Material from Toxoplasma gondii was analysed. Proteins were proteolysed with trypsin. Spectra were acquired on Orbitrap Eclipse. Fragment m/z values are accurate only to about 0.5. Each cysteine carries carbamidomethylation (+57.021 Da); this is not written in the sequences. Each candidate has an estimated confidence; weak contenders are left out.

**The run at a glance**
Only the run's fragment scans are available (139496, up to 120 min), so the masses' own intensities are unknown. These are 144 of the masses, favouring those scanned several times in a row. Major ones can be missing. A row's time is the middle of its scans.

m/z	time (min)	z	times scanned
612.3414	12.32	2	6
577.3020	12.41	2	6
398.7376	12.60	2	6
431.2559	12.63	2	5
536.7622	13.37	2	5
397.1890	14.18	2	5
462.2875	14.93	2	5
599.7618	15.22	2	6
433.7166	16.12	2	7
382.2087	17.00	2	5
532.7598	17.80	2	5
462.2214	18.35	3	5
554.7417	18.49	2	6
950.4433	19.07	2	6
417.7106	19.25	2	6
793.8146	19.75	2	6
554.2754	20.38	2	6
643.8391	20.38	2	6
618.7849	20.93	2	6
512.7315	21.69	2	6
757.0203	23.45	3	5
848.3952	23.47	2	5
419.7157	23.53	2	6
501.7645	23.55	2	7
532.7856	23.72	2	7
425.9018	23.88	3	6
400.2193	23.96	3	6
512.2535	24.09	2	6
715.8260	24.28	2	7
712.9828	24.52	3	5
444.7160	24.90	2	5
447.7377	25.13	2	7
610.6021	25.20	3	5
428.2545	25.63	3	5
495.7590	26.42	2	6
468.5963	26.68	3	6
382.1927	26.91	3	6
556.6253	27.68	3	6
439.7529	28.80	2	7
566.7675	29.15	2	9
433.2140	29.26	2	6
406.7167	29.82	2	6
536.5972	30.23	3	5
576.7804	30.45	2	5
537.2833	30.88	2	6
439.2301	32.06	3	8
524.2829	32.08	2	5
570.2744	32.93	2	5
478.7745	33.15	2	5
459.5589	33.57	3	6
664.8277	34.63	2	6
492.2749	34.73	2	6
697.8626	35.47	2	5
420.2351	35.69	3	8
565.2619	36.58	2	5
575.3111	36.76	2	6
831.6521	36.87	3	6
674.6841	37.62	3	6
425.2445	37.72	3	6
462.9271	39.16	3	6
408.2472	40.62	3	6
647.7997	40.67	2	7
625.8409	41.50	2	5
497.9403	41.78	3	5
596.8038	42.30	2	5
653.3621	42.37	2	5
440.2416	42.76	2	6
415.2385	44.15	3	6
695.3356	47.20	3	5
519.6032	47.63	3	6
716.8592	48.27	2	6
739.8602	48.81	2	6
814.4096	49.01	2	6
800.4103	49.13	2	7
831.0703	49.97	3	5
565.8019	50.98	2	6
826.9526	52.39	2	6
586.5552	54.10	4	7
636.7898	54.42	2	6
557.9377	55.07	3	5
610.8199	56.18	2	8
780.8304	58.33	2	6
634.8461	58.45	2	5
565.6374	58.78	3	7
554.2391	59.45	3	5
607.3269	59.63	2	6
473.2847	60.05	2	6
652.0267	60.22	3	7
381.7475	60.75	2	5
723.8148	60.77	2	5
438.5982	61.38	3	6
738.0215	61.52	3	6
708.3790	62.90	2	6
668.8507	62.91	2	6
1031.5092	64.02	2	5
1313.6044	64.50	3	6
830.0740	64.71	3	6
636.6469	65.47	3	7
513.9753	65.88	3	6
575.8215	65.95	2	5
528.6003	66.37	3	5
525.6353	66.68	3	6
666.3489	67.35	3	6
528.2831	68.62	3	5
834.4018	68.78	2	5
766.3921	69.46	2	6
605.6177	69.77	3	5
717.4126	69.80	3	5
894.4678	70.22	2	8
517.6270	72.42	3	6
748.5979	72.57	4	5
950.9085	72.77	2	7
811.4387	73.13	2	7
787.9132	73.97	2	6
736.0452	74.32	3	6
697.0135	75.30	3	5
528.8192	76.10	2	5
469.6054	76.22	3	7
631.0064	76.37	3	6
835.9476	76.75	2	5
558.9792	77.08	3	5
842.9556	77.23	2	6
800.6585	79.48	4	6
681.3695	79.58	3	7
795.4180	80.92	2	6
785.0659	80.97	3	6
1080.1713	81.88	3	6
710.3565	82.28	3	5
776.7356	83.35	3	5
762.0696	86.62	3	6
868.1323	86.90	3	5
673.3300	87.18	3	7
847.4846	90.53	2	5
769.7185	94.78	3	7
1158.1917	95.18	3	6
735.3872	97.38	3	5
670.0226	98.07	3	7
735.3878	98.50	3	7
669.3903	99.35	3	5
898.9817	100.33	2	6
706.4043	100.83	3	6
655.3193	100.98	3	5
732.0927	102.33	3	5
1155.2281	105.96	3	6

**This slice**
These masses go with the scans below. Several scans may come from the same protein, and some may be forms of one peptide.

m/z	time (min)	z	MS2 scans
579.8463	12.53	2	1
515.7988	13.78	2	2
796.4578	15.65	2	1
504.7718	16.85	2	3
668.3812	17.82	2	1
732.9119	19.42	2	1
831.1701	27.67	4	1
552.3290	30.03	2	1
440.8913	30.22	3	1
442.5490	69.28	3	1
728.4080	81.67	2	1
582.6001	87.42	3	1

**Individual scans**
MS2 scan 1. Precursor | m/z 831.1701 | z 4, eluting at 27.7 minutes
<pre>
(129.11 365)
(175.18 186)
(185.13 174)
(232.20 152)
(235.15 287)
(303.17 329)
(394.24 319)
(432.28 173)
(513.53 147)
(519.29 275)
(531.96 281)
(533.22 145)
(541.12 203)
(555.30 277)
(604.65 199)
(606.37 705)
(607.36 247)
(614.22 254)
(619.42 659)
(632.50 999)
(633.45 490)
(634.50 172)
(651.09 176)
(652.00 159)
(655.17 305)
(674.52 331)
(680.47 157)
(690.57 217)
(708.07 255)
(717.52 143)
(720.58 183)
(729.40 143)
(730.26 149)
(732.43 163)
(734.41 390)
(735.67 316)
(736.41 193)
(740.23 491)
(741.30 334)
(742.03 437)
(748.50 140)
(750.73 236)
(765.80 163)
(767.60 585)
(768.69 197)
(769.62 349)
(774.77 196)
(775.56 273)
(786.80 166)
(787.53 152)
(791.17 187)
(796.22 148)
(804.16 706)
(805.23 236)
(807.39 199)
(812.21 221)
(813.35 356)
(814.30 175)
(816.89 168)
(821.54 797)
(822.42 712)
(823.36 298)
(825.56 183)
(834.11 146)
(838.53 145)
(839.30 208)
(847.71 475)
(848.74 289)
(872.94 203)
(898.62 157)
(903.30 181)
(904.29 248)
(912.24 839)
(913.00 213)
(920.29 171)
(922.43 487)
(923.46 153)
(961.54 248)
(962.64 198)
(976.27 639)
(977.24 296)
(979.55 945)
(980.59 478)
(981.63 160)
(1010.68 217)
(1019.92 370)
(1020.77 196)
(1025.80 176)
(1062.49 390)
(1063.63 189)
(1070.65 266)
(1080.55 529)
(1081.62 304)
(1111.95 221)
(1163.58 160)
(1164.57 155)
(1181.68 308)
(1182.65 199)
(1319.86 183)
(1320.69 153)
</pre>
First choice: unidentified

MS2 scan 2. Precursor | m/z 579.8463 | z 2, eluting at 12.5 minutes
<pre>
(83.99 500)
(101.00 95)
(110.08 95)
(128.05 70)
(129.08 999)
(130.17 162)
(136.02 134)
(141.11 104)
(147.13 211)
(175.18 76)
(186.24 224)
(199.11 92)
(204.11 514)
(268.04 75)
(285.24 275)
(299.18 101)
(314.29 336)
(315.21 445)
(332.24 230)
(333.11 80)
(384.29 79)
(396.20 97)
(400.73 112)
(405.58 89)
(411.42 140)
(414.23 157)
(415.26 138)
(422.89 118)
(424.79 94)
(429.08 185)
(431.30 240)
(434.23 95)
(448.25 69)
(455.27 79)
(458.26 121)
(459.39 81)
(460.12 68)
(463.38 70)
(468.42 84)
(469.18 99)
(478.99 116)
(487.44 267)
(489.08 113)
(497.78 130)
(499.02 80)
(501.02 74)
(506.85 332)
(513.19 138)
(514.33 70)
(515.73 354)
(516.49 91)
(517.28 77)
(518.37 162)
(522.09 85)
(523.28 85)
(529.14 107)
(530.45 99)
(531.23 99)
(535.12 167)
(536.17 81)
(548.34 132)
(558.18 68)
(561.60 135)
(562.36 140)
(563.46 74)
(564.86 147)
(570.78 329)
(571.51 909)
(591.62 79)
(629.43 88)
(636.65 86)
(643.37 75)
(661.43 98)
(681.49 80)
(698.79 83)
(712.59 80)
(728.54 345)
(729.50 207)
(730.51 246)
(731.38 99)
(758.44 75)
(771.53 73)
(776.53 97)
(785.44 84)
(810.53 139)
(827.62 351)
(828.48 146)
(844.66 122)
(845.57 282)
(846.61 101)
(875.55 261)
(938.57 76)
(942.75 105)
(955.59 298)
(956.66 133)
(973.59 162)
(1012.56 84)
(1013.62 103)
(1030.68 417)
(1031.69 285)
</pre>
First choice: KGKDSLVVQGK 99%
Annotated peaks: y1-H2O+ = 129.08 | y1+ = 147.13 | b2+ = 186.24 | y2+ = 204.11 | b3+ = 314.29 | b6++ or y3-NH3+ = 315.21 | y3+ = 332.24 | y4+ = 431.30 | y9++ = 487.44 | b10++ or y10-H2O++ = 506.85 | y10++ = 515.73 | y5+ = 530.45 | precursor-H2O++ = 570.78 | b6+ = 629.43 | y6+ = 643.37 | y7-H2O+ = 712.59 | b7+ = 728.54 | b7+ iso1 = 729.50 | y7+ = 730.51 | y7+ iso1 = 731.38 | b8-NH3+ = 810.53 | b8+ = 827.62 | y8+ = 845.57 | y8+ iso1 = 846.61 | b9-NH3+ = 938.57 | b9+ = 955.59 | b9+ iso1 = 956.66 | y9+ = 973.59 | b10+ = 1012.56 | y10-NH3+ = 1013.62 | y10+ = 1030.68 | y10+ iso1 = 1031.69

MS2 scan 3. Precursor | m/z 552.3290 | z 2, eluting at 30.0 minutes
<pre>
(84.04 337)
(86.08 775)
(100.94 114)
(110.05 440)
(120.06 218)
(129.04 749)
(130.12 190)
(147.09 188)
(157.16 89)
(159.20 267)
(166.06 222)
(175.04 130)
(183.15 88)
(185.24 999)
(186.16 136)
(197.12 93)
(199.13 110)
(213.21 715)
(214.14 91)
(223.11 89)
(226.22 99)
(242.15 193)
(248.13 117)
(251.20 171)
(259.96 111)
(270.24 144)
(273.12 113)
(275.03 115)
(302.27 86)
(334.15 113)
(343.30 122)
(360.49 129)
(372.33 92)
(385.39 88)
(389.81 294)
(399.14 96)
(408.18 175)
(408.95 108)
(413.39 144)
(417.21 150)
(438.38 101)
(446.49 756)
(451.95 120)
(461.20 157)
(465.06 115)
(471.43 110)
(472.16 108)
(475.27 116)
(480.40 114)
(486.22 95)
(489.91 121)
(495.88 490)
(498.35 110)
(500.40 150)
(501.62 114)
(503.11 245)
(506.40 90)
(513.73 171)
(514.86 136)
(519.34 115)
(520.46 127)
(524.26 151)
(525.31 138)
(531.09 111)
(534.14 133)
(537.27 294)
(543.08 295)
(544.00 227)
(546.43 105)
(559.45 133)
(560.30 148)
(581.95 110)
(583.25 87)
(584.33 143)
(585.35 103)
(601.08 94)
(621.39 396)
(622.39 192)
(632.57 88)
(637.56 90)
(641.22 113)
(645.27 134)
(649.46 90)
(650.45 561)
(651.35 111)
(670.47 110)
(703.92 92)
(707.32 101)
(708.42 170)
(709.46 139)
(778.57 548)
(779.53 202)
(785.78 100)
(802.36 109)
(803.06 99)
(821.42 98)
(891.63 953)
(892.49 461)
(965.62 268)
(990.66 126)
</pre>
First choice: IVLKLECTK 99%
Annotated peaks: a2+ = 185.24 | b2+ = 213.21 | y7++ = 446.49 | y8++ = 495.88 | y4-H2O+ = 519.34 | y4+ = 537.27 | y5+ = 650.45 | y5+ iso1 = 651.35 | y6+ = 778.57 | y6+ iso1 = 779.53 | y7+ = 891.63 | y7+ iso1 = 892.49 | y8+ = 990.66

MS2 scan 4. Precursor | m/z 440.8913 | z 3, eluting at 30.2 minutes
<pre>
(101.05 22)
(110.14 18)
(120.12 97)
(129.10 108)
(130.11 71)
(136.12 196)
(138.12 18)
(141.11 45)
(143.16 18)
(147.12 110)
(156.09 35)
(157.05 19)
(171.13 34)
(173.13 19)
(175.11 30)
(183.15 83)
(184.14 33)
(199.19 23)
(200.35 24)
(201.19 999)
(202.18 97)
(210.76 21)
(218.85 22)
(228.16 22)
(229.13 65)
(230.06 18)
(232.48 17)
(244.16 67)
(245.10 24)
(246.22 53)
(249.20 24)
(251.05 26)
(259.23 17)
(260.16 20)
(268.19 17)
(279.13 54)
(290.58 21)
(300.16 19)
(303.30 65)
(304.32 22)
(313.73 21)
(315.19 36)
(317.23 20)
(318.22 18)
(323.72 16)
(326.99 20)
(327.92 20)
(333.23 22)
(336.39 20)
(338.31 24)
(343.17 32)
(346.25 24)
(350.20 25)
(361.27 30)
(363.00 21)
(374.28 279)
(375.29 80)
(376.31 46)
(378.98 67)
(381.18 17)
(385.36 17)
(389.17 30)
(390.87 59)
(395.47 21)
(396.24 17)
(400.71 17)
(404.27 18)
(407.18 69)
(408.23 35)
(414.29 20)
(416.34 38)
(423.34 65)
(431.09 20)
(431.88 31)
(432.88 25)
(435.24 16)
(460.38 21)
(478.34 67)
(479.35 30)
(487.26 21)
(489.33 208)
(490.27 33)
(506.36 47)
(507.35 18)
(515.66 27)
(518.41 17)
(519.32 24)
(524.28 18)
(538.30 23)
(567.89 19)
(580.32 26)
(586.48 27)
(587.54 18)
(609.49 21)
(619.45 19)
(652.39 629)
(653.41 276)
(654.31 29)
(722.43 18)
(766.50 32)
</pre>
First choice: no peptide assigned

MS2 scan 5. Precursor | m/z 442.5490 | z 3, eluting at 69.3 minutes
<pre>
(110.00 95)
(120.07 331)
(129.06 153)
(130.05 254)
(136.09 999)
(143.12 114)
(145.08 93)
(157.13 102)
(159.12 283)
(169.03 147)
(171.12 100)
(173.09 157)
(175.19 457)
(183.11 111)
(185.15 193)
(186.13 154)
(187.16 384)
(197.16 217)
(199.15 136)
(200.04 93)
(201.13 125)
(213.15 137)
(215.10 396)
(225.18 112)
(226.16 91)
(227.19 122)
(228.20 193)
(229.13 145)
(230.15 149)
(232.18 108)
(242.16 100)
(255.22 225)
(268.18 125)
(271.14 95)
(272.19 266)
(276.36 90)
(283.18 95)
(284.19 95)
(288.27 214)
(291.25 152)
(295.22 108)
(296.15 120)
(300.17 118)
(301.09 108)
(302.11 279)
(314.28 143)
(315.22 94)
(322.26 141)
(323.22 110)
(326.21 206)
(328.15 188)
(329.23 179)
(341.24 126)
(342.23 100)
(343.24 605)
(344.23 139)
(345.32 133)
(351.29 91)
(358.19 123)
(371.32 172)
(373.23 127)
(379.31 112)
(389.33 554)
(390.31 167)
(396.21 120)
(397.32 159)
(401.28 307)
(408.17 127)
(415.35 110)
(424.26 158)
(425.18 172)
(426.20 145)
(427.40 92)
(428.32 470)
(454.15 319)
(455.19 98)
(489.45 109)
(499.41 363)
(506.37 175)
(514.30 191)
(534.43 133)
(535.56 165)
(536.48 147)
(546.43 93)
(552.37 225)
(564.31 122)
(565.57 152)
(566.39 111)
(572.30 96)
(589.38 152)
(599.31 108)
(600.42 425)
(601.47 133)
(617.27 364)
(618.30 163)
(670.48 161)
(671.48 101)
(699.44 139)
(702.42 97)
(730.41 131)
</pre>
First choice: unidentified

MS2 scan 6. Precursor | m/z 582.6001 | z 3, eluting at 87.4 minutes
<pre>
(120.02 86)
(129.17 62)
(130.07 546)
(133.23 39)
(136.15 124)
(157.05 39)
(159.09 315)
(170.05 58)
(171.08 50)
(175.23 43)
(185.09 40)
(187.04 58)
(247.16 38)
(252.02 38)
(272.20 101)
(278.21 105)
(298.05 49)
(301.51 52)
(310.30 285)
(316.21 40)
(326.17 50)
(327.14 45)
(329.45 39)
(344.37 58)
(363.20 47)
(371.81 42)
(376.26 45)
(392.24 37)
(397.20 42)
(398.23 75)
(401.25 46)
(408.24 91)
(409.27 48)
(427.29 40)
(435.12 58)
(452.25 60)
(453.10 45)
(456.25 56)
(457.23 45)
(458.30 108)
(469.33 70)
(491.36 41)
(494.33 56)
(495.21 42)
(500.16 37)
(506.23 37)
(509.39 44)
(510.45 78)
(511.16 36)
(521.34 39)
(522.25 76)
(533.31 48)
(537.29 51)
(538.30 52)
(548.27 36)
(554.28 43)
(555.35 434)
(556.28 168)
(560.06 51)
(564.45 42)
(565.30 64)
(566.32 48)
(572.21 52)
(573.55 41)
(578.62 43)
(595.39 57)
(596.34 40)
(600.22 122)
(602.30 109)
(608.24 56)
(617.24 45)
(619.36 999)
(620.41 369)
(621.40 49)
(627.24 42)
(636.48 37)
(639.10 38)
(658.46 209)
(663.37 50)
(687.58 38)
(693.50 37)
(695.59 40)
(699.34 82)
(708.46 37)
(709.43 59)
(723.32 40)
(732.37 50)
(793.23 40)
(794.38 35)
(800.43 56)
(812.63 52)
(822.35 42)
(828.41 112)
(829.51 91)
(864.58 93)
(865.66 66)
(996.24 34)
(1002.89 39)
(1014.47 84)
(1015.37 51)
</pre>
First choice: not identified

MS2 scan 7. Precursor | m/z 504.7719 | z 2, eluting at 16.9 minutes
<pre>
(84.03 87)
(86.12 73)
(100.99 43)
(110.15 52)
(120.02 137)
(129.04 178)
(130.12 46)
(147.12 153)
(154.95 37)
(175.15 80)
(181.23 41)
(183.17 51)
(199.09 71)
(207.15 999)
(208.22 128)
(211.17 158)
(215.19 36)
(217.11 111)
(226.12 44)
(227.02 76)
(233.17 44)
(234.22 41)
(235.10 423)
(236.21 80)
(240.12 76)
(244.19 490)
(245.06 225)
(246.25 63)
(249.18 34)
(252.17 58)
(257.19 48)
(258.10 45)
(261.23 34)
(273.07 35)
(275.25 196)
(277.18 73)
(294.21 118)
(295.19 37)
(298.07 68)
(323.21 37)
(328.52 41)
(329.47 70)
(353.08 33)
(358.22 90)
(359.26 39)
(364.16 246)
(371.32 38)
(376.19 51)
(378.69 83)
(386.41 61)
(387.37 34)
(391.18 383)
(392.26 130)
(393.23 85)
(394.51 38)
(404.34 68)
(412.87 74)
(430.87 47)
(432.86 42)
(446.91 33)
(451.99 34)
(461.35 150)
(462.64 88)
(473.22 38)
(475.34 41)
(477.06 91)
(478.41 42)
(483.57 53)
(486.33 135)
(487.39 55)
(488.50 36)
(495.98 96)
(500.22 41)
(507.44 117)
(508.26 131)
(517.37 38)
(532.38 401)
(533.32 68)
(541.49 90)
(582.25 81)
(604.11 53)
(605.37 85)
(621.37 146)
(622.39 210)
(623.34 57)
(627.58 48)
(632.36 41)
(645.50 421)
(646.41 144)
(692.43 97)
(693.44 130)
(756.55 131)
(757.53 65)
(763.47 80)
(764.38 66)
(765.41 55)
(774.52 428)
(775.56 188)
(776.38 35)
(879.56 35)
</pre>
First choice: SFELGAEKK 99%
Annotated peaks: imm. L/I = 86.12 | imm. F = 120.02 | y1-H2O+ = 129.04 | y1+ = 147.12 | a2+ = 207.15 | b2-H2O+ = 217.11 | b2+ = 235.10 | y2-H2O+ = 257.19 | y2+ = 275.25 | b3+ = 364.16 | y3+ = 404.34 | y8++ = 461.35 | y4+ = 475.34 | precursor-H2O++ = 495.98 | y5+ = 532.38 | y5+ iso1 = 533.32 | b6+ = 605.37 | y6+ = 645.50 | y6+ iso1 = 646.41 | y7+ = 774.52 | y7+ iso1 = 775.56

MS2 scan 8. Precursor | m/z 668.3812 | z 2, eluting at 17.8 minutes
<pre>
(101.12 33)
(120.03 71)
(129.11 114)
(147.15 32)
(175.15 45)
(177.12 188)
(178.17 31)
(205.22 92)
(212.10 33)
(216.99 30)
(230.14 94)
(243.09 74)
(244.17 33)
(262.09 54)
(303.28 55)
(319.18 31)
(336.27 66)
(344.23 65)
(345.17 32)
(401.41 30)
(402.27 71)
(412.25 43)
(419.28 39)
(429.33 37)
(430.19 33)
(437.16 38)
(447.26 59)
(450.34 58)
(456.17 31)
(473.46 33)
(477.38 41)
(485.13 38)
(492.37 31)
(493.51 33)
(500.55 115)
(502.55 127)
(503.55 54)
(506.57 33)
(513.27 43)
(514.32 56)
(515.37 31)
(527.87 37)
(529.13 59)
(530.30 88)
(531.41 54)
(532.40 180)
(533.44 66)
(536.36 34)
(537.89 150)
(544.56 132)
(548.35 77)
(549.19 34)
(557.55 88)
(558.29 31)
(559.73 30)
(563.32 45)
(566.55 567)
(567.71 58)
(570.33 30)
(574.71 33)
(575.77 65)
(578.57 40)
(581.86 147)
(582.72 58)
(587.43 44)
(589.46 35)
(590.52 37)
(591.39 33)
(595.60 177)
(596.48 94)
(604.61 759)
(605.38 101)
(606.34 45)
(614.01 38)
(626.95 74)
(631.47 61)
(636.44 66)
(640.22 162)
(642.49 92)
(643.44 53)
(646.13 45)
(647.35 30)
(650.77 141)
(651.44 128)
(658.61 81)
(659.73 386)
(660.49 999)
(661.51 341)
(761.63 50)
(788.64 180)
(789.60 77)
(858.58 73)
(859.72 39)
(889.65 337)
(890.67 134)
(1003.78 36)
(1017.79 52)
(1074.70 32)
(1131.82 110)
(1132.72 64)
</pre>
First choice: GFGGQTKPIFRK 99%
Annotated peaks: y1-H2O+ = 129.11 | y1+ = 147.15 | a2+ = 177.12 | b2+ = 205.22 | y2+ = 303.28 | b4+ = 319.18 | a5+ = 419.28 | b5-H2O+ = 429.33 | b5+ = 447.26 | y3+ = 450.34 | y8-H2O++ = 500.55 | b6-H2O+ = 530.30 | y9++ = 537.89 | b6+ = 548.35 | b6+ iso1 = 549.19 | y10-H2O++ = 557.55 | y10++ = 566.55 | b11++ = 595.60 | y11++ = 640.22 | y5-H2O+ = 642.49 | precursor-H2O++ = 659.73 | y5+ = 660.49 | y5+ iso1 = 661.51 | y6+ = 788.64 | y6+ iso1 = 789.60 | a9+ = 858.58 | y7+ = 889.65 | y7+ iso1 = 890.67 | y8+ = 1017.79 | y9+ = 1074.70 | y10+ = 1131.82 | y10+ iso1 = 1132.72

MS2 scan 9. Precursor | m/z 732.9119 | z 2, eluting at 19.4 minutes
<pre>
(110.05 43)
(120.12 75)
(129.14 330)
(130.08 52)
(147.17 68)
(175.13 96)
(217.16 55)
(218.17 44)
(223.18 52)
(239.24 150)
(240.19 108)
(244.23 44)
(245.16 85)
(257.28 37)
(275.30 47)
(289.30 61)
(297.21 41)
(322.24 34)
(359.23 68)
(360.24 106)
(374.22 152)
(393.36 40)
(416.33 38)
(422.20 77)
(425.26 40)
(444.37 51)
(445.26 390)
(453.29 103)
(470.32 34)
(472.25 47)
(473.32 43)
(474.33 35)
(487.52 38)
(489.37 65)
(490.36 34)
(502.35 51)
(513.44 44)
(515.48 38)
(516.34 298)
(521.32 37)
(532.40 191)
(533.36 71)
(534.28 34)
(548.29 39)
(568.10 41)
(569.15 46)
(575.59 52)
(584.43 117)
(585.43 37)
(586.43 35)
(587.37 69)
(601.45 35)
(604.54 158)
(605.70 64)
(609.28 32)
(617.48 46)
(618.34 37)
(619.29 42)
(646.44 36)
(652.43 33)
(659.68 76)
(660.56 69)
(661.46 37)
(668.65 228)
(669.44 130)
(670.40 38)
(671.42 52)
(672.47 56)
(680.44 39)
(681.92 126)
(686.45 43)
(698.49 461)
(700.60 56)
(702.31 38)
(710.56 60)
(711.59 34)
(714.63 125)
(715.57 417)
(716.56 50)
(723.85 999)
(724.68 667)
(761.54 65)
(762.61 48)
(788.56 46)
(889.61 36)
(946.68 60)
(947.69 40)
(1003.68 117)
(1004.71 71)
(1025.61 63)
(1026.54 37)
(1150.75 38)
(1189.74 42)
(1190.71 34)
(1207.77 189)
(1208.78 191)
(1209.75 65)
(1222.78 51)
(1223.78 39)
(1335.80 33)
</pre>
First choice: QKGFGGQTKPIFR picked at isotope +1 99%
Annotated peaks: imm. F = 120.12 | y1+ = 175.13 | b2-H2O+ = 239.24 | b2+ = 257.28 | b3-NH3+ = 297.21 | y2+ = 322.24 | b4-NH3+ = 444.37 | y7++ = 445.26 | y4+ = 532.40 | y4+ iso1 = 533.36 | y11++ = 604.54 | y12++ = 668.65 | b7-NH3+ = 686.45 | precursor-H2O++ = 723.85 | y6+ = 761.54 | y7+ = 889.61 | y8+ = 946.68 | y8+ iso1 = 947.69 | y9+ = 1003.68 | y9+ iso1 = 1004.71 | y10+ = 1150.75 | y11-H2O+ = 1189.74 | y11+ = 1207.77 | y12+ = 1335.80

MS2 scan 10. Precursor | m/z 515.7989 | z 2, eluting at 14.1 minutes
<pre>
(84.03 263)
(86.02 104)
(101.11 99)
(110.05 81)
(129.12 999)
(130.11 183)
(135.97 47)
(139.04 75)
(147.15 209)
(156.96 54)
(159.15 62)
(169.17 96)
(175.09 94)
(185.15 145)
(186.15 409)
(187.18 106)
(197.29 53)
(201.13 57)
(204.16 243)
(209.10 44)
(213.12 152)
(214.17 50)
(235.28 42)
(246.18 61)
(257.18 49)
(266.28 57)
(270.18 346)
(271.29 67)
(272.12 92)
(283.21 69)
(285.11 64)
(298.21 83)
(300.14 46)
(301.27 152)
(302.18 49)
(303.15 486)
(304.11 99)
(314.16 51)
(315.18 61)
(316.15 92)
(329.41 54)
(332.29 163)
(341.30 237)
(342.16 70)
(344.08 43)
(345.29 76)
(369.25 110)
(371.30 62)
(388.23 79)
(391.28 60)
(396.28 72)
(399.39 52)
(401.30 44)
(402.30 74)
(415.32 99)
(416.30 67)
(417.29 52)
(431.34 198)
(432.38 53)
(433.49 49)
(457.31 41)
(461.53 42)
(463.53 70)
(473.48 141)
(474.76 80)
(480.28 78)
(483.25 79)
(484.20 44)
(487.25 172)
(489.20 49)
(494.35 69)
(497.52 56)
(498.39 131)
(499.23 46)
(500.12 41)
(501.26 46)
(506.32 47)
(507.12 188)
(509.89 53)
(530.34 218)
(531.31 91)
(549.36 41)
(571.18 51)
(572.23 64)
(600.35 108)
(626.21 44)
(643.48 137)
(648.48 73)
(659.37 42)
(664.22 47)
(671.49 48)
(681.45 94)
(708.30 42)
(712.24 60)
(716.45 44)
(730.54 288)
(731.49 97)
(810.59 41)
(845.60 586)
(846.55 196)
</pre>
Against scan 2, this peptide measures about 128.09 Da lighter. The peaks in common include that scan's y1+, y2+, y3+, y4+, y5+, y6+, y7+ and y8+. Moved by the same mass: that scan's b3+ to 186.15 (b2+ here), b6+ to 501.26 (b5+ here), b7+ to 600.35 (b6+ here).
First choice: GKDSLVVQGK 99%
Annotated peaks: imm. L/I = 86.02 | y1-H2O+ = 129.12 | y1+ = 147.15 | b2-NH3+ = 169.17 | b2+ = 186.15 | y2+ = 204.16 | b3-H2O+ = 283.21 | b3+ = 301.27 | y3-NH3+ = 315.18 | y3+ = 332.29 | b4-NH3+ = 371.30 | b4+ = 388.23 | y4+ = 431.34 | y4+ iso1 = 432.38 | b5-H2O+ = 483.25 | b5+ = 501.26 | precursor-H2O++ = 507.12 | y5+ = 530.34 | y5+ iso1 = 531.31 | b6+ = 600.35 | y6+ = 643.48 | a7+ = 671.49 | b7-H2O+ = 681.45 | y7+ = 730.54 | y7+ iso1 = 731.49 | b8-NH3+ = 810.59 | y8+ = 845.60 | y8+ iso1 = 846.55

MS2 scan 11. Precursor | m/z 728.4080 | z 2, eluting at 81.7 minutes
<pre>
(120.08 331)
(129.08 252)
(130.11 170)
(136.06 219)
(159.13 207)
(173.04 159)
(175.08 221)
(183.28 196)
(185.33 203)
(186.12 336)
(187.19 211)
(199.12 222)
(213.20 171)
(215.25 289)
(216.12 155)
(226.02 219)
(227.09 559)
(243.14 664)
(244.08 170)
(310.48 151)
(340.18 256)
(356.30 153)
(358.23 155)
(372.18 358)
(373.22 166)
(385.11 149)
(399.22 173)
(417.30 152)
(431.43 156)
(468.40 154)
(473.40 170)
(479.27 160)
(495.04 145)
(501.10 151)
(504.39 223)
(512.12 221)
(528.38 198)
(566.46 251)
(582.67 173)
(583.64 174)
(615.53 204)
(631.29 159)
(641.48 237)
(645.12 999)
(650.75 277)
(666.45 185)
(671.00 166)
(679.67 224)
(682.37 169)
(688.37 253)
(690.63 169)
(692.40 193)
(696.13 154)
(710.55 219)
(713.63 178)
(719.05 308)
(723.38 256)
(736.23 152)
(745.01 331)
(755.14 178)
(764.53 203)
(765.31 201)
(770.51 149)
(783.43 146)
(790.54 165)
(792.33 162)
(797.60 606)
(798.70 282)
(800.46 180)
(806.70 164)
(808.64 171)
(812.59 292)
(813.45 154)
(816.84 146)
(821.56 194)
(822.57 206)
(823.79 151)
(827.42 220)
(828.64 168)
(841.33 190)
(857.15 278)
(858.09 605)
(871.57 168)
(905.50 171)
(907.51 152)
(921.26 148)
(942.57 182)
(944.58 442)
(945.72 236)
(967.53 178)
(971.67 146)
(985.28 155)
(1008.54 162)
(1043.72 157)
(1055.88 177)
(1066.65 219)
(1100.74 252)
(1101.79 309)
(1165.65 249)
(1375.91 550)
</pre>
First choice: NAGLGVFPALGIGNR 99%
Annotated peaks: imm. F = 120.08 | y1+ = 175.08 | b2+ = 186.12 | a3+ = 215.25 | b3-NH3+ = 226.02 | b3+ = 243.14 | b4+ = 356.30 | y8++ = 399.22 | precursor-H2O++ = 719.05 | y8+ = 797.60 | y8+ iso1 = 798.70 | b9+ = 827.42 | y9+ = 944.58 | y9+ iso1 = 945.72 | y10+ = 1043.72 | y11+ = 1100.74

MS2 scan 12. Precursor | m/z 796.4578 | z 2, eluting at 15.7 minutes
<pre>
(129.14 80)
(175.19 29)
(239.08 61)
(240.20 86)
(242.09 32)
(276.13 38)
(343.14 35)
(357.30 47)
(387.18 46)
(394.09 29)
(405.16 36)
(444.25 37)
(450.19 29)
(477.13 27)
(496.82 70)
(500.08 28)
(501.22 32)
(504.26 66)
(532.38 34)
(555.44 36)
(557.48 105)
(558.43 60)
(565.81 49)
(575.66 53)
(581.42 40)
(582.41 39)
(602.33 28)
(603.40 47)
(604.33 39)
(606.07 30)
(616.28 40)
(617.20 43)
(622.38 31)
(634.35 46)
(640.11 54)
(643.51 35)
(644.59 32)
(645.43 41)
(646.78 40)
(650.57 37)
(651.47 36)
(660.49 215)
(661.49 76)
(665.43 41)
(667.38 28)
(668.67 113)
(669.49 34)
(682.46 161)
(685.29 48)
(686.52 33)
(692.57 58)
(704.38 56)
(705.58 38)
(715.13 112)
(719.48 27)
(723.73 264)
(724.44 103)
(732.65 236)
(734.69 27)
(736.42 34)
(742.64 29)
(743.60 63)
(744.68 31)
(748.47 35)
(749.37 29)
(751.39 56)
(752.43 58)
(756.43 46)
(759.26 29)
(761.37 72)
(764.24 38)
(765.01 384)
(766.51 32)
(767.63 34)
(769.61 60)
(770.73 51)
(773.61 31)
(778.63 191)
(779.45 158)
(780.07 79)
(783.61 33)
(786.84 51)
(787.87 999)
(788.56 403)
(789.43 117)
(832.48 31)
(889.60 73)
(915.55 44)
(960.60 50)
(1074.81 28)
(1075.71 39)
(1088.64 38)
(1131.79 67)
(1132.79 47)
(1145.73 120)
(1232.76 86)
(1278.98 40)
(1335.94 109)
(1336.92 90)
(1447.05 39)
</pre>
Compared with scan 8, the neutral mass is about 256.15 Da heavier. Recurring here: scan 8's y3+, y5+, y6+, y7+, y9+ and y10+.
First choice: QKGFGGQTKPIFRK 99%
Annotated peaks: y1-H2O+ = 129.14 | b2-H2O+ = 239.08 | b2-NH3+ = 240.20 | b4-NH3+ = 444.25 | y3+ = 450.19 | b5-NH3+ = 501.22 | b6-H2O+ or y10-H2O++ = 557.48 | y5-NH3+ = 643.51 | y5+ = 660.49 | y5+ iso1 = 661.49 | y12++ = 668.67 | b13++ or y13-H2O++ = 723.73 | y13++ = 732.65 | precursor-H2O++ = 787.87 | y6+ = 788.56 | y6+ iso1 = 789.43 | y7+ = 889.60 | b9-NH3+ = 915.55 | y9+ = 1074.81 | y10+ = 1131.79 | y10+ iso1 = 1132.79 | y12+ = 1335.94 | y12+ iso1 = 1336.92

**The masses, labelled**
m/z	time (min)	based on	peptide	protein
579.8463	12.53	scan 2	KGKDSLVVQGK	RPL44
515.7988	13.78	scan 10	GKDSLVVQGK	RPL44
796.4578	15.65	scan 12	QKGFGGQTKPIFRK	RPL44
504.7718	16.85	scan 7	SFELGAEKK	RPL44
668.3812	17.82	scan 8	GFGGQTKPIFRK	RPL44
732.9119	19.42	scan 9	QKGFGGQTKPIFR picked at isotope +1	RPL44
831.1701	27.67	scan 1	unlabelled	-
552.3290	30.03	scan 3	IVLKLECTK	RPL44
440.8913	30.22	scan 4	unlabelled	-
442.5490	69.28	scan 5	unlabelled	-
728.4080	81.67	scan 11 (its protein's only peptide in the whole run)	NAGLGVFPALGIGNR	Uncharacterized protein (S8GK08) (rests on one peptide)
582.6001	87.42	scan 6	unlabelled	-

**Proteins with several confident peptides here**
- Scans 2, 3, 7, 8, 9, 10 and 12: 7 peptides of Ribosomal protein RPL44 (RPL44, A0A125YNY1). These scans cover residues 30-40, 47-60, 68-76 and 90-98 of its 105 residues.